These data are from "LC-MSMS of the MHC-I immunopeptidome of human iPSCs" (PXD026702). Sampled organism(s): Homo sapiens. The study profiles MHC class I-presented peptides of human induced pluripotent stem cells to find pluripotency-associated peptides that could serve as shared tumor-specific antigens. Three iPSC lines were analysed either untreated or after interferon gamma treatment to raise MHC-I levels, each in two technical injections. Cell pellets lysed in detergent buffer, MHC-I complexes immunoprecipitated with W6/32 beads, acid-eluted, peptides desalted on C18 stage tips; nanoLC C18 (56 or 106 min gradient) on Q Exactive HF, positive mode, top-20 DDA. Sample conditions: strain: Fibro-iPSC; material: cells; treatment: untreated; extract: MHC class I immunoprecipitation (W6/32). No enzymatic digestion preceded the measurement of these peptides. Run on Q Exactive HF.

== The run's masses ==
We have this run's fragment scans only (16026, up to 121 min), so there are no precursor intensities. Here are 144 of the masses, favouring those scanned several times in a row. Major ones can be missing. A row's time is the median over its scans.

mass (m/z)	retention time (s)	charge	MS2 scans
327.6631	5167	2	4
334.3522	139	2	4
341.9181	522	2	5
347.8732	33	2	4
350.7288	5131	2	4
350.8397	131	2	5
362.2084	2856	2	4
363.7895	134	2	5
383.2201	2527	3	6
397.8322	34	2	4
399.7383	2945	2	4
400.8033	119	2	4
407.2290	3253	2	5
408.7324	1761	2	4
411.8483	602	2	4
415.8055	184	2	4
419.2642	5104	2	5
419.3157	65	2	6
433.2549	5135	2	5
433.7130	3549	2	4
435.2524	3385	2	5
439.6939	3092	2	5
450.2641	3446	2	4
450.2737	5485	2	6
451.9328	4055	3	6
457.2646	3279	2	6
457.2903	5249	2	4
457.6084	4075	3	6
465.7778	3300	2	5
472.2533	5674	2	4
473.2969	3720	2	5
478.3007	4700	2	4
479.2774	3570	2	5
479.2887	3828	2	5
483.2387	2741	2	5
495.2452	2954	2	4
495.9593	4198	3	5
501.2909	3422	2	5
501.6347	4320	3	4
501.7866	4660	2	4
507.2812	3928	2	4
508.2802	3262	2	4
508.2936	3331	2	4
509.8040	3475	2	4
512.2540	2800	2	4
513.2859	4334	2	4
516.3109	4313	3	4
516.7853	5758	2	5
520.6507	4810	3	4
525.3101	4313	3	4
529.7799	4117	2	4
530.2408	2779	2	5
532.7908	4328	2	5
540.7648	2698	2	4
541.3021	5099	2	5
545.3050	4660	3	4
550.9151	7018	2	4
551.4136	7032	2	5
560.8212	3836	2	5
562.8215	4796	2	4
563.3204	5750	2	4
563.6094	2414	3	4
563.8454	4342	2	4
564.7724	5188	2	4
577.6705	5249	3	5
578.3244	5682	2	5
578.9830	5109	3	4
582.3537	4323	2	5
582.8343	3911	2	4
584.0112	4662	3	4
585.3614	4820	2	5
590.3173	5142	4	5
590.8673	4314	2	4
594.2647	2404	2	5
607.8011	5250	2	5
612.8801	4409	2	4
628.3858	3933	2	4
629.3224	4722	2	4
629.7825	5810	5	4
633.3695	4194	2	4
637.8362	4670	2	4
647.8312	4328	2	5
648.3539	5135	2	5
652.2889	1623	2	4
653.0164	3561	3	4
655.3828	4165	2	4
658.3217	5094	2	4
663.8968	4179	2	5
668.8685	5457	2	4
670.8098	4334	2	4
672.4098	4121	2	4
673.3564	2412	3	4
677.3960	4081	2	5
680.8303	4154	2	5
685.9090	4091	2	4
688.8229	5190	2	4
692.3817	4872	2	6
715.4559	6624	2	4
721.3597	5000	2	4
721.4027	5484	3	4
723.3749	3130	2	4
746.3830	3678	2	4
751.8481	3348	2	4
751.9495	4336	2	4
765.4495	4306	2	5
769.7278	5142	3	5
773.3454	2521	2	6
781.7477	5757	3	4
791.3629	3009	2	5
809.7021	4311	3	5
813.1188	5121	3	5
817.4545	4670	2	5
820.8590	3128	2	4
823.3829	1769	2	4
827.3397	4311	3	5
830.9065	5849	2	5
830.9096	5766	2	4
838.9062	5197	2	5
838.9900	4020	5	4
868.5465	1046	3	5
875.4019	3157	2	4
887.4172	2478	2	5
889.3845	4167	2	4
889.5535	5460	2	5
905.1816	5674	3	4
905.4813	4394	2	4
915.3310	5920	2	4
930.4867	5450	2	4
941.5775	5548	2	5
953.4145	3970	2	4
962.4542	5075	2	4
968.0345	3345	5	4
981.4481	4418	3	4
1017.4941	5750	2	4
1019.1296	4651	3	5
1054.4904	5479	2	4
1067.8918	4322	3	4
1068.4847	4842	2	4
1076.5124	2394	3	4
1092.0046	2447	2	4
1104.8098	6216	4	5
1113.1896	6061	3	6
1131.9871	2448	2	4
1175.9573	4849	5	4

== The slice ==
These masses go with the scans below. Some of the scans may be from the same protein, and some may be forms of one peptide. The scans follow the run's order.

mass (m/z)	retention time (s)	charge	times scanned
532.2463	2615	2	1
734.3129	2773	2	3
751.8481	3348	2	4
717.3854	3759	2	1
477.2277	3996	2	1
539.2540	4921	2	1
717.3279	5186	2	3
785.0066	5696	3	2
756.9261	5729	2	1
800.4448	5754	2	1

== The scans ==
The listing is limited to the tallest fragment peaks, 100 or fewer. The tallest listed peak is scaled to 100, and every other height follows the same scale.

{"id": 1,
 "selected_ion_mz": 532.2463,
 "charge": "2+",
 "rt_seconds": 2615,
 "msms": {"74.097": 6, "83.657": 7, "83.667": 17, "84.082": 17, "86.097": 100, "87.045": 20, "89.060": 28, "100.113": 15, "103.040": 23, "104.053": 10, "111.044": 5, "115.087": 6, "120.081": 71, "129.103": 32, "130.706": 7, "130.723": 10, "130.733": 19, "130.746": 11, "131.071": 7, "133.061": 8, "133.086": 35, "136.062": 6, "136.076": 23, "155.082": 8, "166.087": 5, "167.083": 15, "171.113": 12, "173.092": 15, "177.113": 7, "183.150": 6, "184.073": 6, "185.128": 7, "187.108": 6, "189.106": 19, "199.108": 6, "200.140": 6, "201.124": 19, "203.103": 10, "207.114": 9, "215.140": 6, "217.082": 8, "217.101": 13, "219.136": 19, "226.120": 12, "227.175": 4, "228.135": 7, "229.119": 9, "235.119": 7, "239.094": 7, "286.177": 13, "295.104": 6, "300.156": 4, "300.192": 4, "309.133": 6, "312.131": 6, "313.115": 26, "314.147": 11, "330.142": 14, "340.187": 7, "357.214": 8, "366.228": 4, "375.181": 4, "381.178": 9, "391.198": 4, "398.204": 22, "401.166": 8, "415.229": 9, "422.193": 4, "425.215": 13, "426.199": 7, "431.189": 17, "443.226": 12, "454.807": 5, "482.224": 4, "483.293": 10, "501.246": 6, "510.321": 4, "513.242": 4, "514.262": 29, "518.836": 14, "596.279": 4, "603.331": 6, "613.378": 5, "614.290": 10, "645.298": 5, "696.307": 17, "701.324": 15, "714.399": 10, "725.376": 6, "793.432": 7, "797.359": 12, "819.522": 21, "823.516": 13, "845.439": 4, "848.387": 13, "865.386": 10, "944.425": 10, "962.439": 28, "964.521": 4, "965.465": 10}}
Top candidate: TPGYGSPHFT (prob. 85%)
Protein: POU domain, class 5, transcription factor 1 (POU5F1, Q01860) (or a close relative)
Peak assignments:
- 501.246: y4
- 645.298: y6
- 865.386: y8
- 962.439: y9
- 199.108: b2
- 797.359: b8
- 944.425: b9
- 314.147: y6-H2O 2+
- 171.113: a2
- 228.135: a3
- 120.081: imm. F
- 136.076: imm. Y

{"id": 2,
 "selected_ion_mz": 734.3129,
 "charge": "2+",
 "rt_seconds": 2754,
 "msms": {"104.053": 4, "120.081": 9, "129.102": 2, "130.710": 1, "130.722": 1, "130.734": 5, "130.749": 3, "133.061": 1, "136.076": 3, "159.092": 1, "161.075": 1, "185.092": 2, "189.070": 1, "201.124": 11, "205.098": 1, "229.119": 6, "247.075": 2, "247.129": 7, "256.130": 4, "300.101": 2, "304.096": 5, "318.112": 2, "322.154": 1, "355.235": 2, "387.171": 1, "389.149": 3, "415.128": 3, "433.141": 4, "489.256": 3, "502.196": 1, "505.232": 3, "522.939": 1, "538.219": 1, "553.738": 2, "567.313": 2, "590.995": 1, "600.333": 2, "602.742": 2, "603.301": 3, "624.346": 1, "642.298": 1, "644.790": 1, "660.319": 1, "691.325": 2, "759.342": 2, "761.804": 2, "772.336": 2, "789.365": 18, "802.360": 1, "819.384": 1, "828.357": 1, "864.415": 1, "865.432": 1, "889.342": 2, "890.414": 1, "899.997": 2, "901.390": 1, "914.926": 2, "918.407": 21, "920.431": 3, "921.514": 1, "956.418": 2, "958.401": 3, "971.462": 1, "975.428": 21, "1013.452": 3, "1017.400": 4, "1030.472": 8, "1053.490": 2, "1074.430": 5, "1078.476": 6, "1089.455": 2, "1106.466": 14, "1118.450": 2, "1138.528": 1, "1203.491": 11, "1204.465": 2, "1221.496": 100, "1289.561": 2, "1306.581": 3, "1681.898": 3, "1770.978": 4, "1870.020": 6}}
Top candidate: FGQRNGEEGMDID (prob. 99%)
Protein: DnaJ homolog subfamily B member 1 (DNAJB1, P25685)
Peak assignments:
- 247.129: y2
- 205.098: b2
- 489.256: b4
- 603.301: b5
- 660.319: b6
- 789.365: b7
- 918.407: b8
- 975.428: b9
- 1106.466: b10
- 553.738: b10 2+
- 1221.496: b11
- 229.119: y2-H2O
- 1118.450: y10-NH3
- 322.154: b6-NH3 2+
- 772.336: b7-NH3
- 958.401: b9-NH3
- 1203.491: b11-H2O
- 1204.465: b11-NH3
- 602.742: b11-NH3 2+
- 890.414: a8
- 1078.476: a10
- 161.075: GM-CO internal
- 189.070: GM internal
- 247.075: MD internal
- 300.101: EGM-H2O internal
- 304.096: GMD internal
- 318.112: EGM internal
- 433.141: EGMD internal
- 104.053: imm. M
- 120.081: imm. F

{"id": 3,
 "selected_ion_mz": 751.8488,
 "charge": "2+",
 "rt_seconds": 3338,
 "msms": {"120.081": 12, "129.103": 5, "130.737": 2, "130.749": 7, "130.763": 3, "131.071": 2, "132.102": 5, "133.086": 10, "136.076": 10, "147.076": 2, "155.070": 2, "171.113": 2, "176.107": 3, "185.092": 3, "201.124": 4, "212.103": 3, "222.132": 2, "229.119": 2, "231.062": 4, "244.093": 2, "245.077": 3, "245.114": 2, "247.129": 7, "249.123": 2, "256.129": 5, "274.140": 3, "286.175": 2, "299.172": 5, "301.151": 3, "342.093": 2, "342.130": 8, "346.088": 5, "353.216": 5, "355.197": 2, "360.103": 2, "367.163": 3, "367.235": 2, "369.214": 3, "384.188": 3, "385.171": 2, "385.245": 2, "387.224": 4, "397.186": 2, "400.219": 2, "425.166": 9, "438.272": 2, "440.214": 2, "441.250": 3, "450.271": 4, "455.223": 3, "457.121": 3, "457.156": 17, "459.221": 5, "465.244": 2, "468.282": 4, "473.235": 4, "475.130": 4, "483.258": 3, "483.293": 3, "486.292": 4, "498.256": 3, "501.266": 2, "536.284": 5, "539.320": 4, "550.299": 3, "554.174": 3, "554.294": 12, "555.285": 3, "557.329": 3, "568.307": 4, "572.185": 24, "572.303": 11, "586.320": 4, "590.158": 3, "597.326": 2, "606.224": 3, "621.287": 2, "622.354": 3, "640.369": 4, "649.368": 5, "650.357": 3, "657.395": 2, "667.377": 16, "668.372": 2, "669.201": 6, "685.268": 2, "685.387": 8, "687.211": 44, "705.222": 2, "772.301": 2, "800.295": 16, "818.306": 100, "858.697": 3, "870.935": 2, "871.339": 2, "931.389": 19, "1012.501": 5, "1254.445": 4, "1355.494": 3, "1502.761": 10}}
Top candidate: VAQTTALPDEDDDL (prob. 99%)
Protein: GTP-binding nuclear protein Ran (RAN, P62826)
Peak assignments:
- 132.102: y1
- 247.129: y2
- 606.224: y5
- 818.306: y7
- 931.389: y8
- 171.113: b2
- 299.172: b3
- 400.219: b4
- 501.266: b5
- 572.303: b6
- 685.387: b7
- 229.119: y2-H2O
- 800.295: y7-H2O
- 483.258: b5-H2O
- 554.294: b6-H2O
- 667.377: b7-H2O
- 657.395: a7
- 256.129: TTA-H2O internal
- 274.140: TTA internal
- 286.175: TAL internal
- 301.151: AQT internal
- 342.093: DED-H2O internal
- 342.130: PDE internal
- 346.088: DDD internal
- 360.103: DED internal
- 387.224: TTAL internal
- 457.156: PDED internal
- 475.130: DEDD internal
- 572.185: PDEDD internal
- 687.211: PDEDDD internal

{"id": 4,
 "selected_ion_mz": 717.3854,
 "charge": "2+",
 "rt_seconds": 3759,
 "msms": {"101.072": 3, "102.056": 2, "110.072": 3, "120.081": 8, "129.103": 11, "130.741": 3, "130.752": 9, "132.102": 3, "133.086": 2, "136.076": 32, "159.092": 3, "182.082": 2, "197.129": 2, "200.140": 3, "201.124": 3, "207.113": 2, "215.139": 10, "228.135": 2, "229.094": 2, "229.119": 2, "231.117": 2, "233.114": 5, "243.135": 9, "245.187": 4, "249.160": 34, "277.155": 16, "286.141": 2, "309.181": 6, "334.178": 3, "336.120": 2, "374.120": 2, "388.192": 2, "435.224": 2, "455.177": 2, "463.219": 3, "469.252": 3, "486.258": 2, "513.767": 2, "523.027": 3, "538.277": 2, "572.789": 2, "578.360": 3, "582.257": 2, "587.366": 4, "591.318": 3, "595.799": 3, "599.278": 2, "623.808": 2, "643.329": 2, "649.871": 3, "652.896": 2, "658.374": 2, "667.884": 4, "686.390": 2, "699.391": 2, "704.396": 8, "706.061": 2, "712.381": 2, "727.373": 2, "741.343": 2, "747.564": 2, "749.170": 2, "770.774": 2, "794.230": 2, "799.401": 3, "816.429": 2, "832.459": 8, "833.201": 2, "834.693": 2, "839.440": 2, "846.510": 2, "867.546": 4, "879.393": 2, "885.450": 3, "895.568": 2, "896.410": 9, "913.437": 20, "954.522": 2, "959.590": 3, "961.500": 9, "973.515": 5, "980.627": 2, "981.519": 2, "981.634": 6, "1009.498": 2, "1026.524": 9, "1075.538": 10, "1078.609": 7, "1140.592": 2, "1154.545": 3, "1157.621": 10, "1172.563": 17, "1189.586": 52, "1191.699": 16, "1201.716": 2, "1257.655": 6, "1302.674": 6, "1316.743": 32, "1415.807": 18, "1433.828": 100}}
Top candidate: YLGEKIQENNII (prob. 99%)
Protein: FAD-dependent oxidoreductase domain-containing protein 1 (FOXRED1, Q96CU9)
Peak assignments:
- 132.102: y1
- 245.187: y2
- 1157.621: y10
- 277.155: b2
- 334.178: b3
- 463.219: b4
- 591.318: b5
- 704.396: b6
- 832.459: b7
- 961.500: b8
- 1075.538: b9
- 538.277: b9 2+
- 1189.586: b10
- 1302.674: b11
- 954.522: y8-NH3
- 1140.592: y10-NH3
- 686.390: b6-H2O
- 1172.563: b10-NH3
- 643.329: b11-NH3 2+
- 249.160: a2
- 435.224: a4
- 101.072: imm. Q
- 102.056: imm. E
- 136.076: imm. Y

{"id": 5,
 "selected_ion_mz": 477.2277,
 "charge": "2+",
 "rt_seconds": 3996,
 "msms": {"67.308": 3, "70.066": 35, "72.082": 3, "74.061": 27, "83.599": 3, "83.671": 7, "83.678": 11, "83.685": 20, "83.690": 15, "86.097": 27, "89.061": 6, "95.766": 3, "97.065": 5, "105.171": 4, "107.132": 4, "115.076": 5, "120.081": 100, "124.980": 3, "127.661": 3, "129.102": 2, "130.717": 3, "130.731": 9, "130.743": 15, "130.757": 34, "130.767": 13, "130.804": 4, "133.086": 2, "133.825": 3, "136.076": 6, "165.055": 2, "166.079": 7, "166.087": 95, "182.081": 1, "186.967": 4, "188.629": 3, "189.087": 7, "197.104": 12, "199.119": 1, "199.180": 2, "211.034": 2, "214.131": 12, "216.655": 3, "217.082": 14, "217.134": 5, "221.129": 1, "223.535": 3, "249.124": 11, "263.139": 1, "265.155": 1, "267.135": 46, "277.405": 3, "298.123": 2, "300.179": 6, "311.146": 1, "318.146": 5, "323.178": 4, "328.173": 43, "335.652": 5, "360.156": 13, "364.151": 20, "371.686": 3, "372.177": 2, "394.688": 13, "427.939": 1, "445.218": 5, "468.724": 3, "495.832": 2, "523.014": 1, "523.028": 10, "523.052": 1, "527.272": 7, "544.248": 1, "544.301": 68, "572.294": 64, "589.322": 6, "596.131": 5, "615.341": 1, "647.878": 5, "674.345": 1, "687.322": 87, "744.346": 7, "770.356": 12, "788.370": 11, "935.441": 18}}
Top candidate: GRNPFDTF (prob. 98%)
Protein: DnaJ homolog subfamily B member 1 (DNAJB1, P25685)
Peak assignments:
- 166.087: y1
- 267.135: y2
- 214.131: b2
- 328.173: b3
- 572.294: b5
- 687.322: b6
- 788.370: b7
- 394.688: b7 2+
- 249.124: y2-H2O
- 364.151: y3-H2O
- 197.104: b2-NH3
- 311.146: b3-NH3
- 335.652: b6-NH3 2+
- 770.356: b7-H2O
- 300.179: a3
- 544.301: a5
- 189.087: DT-CO internal
- 217.082: DT internal
- 360.156: PFD internal
- 70.066: imm. P
- 74.061: imm. T
- 120.081: imm. F

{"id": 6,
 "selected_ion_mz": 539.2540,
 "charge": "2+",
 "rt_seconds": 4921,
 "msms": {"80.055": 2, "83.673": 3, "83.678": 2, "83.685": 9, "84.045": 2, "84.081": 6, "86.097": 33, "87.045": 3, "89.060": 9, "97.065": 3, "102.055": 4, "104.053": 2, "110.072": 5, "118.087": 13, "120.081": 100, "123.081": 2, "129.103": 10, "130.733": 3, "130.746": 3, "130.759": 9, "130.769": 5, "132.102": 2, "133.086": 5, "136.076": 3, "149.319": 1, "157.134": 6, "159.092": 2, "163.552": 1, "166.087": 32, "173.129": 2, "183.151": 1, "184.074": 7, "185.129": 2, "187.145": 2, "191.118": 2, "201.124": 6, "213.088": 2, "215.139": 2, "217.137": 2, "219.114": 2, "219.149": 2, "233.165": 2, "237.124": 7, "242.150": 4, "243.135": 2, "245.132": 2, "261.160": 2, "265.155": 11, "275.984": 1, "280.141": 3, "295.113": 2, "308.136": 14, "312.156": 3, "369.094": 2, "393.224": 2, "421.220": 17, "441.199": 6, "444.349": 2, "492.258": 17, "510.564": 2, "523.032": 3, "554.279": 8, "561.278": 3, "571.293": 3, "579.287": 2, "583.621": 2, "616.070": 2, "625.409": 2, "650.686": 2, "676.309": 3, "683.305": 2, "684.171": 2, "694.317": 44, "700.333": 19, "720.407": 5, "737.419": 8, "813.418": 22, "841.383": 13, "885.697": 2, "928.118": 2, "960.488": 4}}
Top candidate: [Acetyl]-AGHLASDFAF (prob. 99%)
Protein: POU domain, class 5, transcription factor 1 (POU5F1, Q01860) (or a close relative)
Peak assignments:
- 166.087: y1
- 237.124: y2
- 308.136: b3
- 421.220: b4
- 492.258: b5
- 579.287: b6
- 694.317: b7
- 841.383: b8
- 219.114: y2-H2O
- 561.278: b6-H2O
- 676.309: b7-H2O
- 280.141: a3
- 393.224: a4
- 157.134: LA-CO internal
- 185.129: LA internal
- 86.097: imm. L/I
- 110.072: imm. H
- 120.081: imm. F

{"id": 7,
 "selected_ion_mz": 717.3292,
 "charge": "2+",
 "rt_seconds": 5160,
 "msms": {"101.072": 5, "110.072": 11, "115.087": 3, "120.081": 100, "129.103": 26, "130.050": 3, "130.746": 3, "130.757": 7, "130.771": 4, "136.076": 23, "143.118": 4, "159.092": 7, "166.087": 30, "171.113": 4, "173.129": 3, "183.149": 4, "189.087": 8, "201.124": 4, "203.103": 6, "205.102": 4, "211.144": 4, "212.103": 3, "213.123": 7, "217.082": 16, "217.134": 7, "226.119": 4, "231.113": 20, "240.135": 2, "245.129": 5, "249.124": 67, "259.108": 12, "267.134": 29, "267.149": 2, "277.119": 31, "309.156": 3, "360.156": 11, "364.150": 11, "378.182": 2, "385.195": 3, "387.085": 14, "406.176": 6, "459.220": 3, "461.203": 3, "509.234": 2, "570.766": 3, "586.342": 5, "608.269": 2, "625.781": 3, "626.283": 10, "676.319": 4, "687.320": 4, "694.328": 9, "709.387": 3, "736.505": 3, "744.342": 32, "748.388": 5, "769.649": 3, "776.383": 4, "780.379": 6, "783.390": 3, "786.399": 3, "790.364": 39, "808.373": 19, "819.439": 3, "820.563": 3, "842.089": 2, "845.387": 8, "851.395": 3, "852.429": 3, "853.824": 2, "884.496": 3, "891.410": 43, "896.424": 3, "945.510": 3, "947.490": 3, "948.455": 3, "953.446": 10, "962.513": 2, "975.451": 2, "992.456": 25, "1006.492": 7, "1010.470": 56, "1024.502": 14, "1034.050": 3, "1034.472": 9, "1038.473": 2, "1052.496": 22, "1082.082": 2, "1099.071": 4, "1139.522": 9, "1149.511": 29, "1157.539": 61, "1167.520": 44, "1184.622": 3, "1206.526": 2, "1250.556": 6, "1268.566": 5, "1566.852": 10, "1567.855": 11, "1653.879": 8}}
Against scan 5, this peptide measures about 480.20 Da heavier. The peaks in common include scan 5's y1 and y2. Moved by the same mass: scan 5's b2 to 694.328 (b6 here), b3 to 808.373 (b7 here), b5 to 1052.496 (b9 here), b6 to 1167.520 (b10 here), b7 to 1268.566 (b11 here).
Top candidate: EFFGGRNPFDTF (prob. 99%)
Protein: DnaJ homolog subfamily B member 1 (DNAJB1, P25685)
Peak assignments:
- 166.087: y1
- 267.134: y2
- 626.283: y5
- 896.424: y7
- 953.446: y8
- 1010.470: y9
- 1157.539: y10
- 277.119: b2
- 694.328: b6
- 808.373: b7
- 1052.496: b9
- 1167.520: b10
- 1268.566: b11
- 364.150: y3-H2O
- 608.269: y5-H2O
- 992.456: y9-H2O
- 1139.522: y10-H2O
- 259.108: b2-H2O
- 406.176: b3-H2O
- 676.319: b6-H2O
- 790.364: b7-H2O
- 1149.511: b10-H2O
- 1250.556: b11-H2O
- 625.781: b11-H2O 2+
- 249.124: a2
- 780.379: a7
- 1024.502: a9
- 189.087: DT-CO internal
- 212.103: NP internal
- 217.082: DT internal
- 217.134: PF-CO internal
- 245.129: PF internal
- 360.156: PFD internal
- 385.195: GGRN internal
- 461.203: PFDT internal
- 120.081: imm. F

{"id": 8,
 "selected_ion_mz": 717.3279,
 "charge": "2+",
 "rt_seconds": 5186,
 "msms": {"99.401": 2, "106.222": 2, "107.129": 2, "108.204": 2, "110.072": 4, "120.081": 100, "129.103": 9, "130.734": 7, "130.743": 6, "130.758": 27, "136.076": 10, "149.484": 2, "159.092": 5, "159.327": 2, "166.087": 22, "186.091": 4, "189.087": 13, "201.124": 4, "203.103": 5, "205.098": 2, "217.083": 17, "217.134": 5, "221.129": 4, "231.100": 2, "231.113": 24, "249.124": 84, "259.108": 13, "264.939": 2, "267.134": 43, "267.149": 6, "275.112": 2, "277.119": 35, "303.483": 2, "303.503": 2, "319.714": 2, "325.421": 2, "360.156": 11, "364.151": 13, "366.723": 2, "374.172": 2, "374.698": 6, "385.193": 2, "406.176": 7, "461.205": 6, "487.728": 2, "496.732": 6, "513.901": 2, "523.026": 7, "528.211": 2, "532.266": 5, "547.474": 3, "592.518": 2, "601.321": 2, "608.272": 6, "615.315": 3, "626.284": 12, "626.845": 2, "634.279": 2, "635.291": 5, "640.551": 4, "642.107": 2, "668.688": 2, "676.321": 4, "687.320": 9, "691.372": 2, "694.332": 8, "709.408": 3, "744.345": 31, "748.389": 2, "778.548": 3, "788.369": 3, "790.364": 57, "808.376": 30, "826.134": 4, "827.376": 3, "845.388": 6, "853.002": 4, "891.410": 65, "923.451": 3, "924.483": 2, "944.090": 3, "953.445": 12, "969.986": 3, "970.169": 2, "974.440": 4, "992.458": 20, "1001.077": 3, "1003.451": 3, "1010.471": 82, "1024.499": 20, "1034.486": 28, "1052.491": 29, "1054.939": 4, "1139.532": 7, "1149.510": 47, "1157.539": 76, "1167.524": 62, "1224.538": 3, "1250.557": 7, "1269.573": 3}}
Same precursor as scan 7 and at about the same time. The peaks in common include that scan's b9, b10, y1, y2, y5, y8, y9 and y10.
Top candidate: EFFGGRNPFDTF (prob. 99%)
Protein: DnaJ homolog subfamily B member 1 (DNAJB1, P25685)
Peak assignments:
- 166.087: y1
- 267.134: y2
- 626.284: y5
- 953.445: y8
- 1010.471: y9
- 1157.539: y10
- 277.119: b2
- 694.332: b6
- 808.376: b7
- 1052.491: b9
- 1167.524: b10
- 364.151: y3-H2O
- 608.272: y5-H2O
- 992.458: y9-H2O
- 496.732: y9-H2O 2+
- 1139.532: y10-H2O
- 259.108: b2-H2O
- 406.176: b3-H2O
- 676.321: b6-H2O
- 790.364: b7-H2O
- 1034.486: b9-H2O
- 1149.510: b10-H2O
- 1250.557: b11-H2O
- 249.124: a2
- 1024.499: a9
- 189.087: DT-CO internal
- 205.098: FG internal
- 217.083: DT internal
- 360.156: PFD internal
- 385.193: GGRN internal
- 461.205: PFDT internal
- 120.081: imm. F

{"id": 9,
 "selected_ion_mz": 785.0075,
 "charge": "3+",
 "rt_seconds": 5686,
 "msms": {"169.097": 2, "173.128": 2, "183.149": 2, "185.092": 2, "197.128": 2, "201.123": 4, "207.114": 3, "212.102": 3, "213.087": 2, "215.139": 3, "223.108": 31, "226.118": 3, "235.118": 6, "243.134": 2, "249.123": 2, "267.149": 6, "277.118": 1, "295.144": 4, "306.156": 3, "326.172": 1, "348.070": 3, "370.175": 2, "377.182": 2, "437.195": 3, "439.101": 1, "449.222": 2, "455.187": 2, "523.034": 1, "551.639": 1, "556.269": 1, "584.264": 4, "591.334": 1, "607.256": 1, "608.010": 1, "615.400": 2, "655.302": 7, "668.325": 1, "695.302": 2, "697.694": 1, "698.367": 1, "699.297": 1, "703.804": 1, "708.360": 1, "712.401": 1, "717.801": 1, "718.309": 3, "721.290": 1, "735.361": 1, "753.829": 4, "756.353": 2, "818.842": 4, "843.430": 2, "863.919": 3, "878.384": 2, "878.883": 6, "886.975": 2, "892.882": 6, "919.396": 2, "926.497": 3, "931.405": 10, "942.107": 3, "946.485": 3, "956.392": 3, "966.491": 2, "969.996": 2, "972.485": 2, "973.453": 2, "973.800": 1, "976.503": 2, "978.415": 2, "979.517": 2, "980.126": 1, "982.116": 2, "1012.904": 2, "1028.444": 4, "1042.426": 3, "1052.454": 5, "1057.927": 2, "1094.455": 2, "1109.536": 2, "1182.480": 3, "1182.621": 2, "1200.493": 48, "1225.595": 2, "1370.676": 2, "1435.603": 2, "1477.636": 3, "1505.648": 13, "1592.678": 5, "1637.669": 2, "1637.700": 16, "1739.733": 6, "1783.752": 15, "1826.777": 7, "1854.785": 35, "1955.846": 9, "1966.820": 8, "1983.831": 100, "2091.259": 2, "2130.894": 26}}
Top candidate: GTSFSYTFHGDPHAMFAEFFG (prob. 90%)
Protein: DnaJ homolog subfamily B member 1 (DNAJB1, P25685)
Peak assignments:
- 223.108: y2
- 370.175: y3
- 919.396: y8
- 1028.444: b9
- 1200.493: b11
- 717.801: b13 2+
- 1505.648: b14
- 818.842: b15 2+
- 1783.752: b16
- 1854.785: b17
- 1983.831: b18
- 2130.894: b19
- 1182.480: b11-H2O
- 1477.636: a14
- 185.092: DP-CO internal
- 213.087: DP internal
- 235.118: PH internal
- 249.123: TF internal
- 267.149: FF-CO internal
- 277.118: EF internal
- 295.144: FF internal
- 306.156: PHA internal
- 437.195: PHAM internal
- 584.264: PHAMF internal
- 655.302: PHAMFA internal

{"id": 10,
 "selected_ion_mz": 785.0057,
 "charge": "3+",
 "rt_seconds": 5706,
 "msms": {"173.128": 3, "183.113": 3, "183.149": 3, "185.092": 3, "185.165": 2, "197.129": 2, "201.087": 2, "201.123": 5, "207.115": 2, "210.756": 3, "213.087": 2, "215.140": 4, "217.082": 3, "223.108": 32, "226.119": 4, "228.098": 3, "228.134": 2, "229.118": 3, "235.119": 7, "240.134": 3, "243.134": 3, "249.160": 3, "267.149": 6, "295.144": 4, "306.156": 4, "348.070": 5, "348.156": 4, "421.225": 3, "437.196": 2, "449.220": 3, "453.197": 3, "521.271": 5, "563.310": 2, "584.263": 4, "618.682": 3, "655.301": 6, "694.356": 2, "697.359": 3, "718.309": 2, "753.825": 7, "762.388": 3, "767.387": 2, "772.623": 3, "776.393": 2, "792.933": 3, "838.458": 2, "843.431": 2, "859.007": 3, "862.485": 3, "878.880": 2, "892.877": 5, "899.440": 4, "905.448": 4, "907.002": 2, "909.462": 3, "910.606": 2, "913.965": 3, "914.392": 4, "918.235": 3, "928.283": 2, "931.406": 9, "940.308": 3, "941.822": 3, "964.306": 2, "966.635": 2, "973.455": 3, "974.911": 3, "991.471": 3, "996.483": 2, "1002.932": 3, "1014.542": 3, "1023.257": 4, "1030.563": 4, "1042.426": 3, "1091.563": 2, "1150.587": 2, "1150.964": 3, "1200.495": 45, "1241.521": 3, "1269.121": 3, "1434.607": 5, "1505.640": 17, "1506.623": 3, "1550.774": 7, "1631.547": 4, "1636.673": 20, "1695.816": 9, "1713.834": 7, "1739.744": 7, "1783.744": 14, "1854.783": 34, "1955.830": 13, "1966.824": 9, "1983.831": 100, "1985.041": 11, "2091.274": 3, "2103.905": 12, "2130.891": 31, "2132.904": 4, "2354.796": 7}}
Same precursor as scan 9 and at about the same time. Recurring here: that scan's b11, b14, b16, b17, b18, b19 and y2.
Top candidate: GTSFSYTFHGDPHAMFAEFFG (prob. 90%)
Protein: DnaJ homolog subfamily B member 1 (DNAJB1, P25685)
Peak assignments:
- 223.108: y2
- 1200.495: b11
- 1434.607: b13
- 1505.640: b14
- 1636.673: b15
- 1783.744: b16
- 1854.783: b17
- 1983.831: b18
- 2130.891: b19
- 228.098: b3-H2O
- 1955.830: a18
- 185.092: DP-CO internal
- 201.087: AE internal
- 213.087: DP internal
- 235.119: PH internal
- 267.149: FF-CO internal
- 295.144: FF internal
- 306.156: PHA internal
- 348.156: FAE internal
- 437.196: PHAM internal
- 584.263: PHAMF internal
- 655.301: PHAMFA internal

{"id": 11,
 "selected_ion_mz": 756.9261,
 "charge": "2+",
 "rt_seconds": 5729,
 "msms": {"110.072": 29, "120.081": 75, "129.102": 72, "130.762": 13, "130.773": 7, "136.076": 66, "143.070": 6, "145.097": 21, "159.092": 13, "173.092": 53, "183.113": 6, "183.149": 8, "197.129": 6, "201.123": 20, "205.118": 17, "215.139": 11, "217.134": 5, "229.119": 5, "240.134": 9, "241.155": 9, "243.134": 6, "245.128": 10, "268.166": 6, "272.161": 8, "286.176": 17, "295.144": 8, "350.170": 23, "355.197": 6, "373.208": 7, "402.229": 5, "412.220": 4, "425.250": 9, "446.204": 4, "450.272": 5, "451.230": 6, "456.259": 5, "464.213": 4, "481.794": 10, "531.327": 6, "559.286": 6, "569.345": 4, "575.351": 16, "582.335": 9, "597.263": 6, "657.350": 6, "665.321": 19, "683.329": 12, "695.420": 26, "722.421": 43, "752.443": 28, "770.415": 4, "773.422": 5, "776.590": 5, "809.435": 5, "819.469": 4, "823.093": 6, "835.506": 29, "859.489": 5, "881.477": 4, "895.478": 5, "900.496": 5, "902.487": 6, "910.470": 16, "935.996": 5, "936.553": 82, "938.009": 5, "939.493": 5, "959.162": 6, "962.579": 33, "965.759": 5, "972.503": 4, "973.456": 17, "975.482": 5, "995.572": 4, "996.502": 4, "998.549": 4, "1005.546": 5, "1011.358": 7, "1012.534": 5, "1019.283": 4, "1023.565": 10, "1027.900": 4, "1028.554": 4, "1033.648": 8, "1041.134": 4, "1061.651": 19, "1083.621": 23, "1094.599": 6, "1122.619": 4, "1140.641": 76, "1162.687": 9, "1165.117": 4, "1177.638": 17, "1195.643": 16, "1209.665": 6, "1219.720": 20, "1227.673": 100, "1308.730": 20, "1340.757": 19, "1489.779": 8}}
Top candidate: TALSGFTIFRTISV (prob. 99%)
Protein: Glutamate-rich WD repeat-containing protein 1 (GRWD1, Q9BQ67)
Peak assignments:
- 205.118: y2
- 575.351: y5
- 722.421: y6
- 835.506: y7
- 936.553: y8
- 1083.621: y9
- 1140.641: y10
- 1227.673: y11
- 1340.757: y12
- 173.092: b2
- 286.176: b3
- 373.208: b4
- 1094.599: b10
- 1195.643: b11
- 1308.730: b12
- 1209.665: y11-H2O
- 268.166: b3-H2O
- 355.197: b4-H2O
- 412.220: b5-H2O
- 559.286: b6-H2O
- 773.422: b8-H2O
- 1177.638: b11-H2O
- 145.097: a2
- 183.113: LS-H2O internal
- 197.129: TI-H2O internal
- 201.123: LS internal
- 215.139: TI internal
- 272.161: ALS internal
- 120.081: imm. F

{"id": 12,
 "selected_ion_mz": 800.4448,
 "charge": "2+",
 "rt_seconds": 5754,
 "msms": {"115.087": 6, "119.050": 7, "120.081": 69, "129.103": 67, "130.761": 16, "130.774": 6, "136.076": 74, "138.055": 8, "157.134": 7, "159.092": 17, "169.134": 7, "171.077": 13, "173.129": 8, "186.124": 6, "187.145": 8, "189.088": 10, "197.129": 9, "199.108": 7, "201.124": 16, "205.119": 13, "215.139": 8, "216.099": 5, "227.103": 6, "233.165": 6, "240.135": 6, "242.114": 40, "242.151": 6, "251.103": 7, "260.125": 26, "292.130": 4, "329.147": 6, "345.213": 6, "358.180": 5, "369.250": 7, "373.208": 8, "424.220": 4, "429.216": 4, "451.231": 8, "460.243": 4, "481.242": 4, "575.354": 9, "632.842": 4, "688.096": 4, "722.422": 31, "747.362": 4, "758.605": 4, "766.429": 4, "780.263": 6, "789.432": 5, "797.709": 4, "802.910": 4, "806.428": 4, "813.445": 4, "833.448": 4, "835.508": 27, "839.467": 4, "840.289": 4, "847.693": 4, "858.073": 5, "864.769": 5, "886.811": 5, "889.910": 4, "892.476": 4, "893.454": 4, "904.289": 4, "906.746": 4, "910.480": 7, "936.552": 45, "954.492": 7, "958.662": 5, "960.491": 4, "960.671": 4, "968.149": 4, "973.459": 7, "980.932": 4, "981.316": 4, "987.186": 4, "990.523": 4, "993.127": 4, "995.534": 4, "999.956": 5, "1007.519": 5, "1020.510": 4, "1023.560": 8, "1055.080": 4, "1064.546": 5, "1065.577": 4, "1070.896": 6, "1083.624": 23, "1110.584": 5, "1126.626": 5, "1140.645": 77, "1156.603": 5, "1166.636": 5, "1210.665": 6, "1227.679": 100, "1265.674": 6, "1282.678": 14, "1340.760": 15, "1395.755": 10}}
Compared with scan 11, this peptide measures about 87.04 Da heavier. Recurring here: scan 11's y5, y6, y7, y8, y9, y10, y11 and y12. Moved by the same mass: that scan's b2 to 260.125 (b3 here), b3 to 373.208 (b4 here), b4 to 460.243 (b5 here), b11 to 1282.678 (b12 here), b12 to 1395.755 (b13 here).
Top candidate: STALSGFTIFRTISV (prob. 99%)
Protein: Glutamate-rich WD repeat-containing protein 1 (GRWD1, Q9BQ67)
Peak assignments:
- 205.119: y2
- 575.354: y5
- 722.422: y6
- 835.508: y7
- 936.552: y8
- 1083.624: y9
- 1140.645: y10
- 1227.679: y11
- 1340.760: y12
- 189.088: b2
- 260.125: b3
- 373.208: b4
- 460.243: b5
- 1282.678: b12
- 1395.755: b13
- 171.077: b2-H2O
- 242.114: b3-H2O
- 747.362: b8-H2O
- 1007.519: b10-H2O
- 632.842: b12-H2O 2+
- 345.213: a4
- 173.129: LS-CO internal
- 187.145: TI-CO internal
- 197.129: TI-H2O internal
- 201.124: LS internal
- 215.139: TI internal
- 292.130: SGF internal
- 120.081: imm. F

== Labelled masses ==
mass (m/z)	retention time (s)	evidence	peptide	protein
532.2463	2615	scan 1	TPGYGSPHFT	POU5F1 (or a close relative)
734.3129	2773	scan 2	FGQRNGEEGMDID	DNAJB1
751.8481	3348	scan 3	VAQTTALPDEDDDL	RAN
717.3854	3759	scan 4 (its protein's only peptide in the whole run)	YLGEKIQENNII	FOXRED1 (rests on one peptide)
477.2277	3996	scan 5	GRNPFDTF	DNAJB1
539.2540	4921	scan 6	[Acetyl]-AGHLASDFAF	POU5F1 (or a close relative)
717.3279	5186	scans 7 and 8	EFFGGRNPFDTF	DNAJB1
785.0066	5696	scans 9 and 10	GTSFSYTFHGDPHAMFAEFFG	DNAJB1
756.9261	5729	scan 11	TALSGFTIFRTISV	GRWD1
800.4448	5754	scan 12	STALSGFTIFRTISV	GRWD1

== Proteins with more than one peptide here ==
- Scans 1 and 6: 2 peptides of POU domain, class 5, transcription factor 1 (POU5F1, Q01860). These scans cover residues 2-11 and 322-331 of its 360 residues. Each could also come from a close relative.
- Scans 2, 5, 7, 8, 9 and 10: 4 peptides of DnaJ homolog subfamily B member 1 (DNAJB1, P25685). These scans cover residues 87-128 of its 340 residues.
- Scans 11 and 12: 2 peptides of Glutamate-rich WD repeat-containing protein 1 (GRWD1, Q9BQ67). These scans cover residues 432-446 of its 446 residues.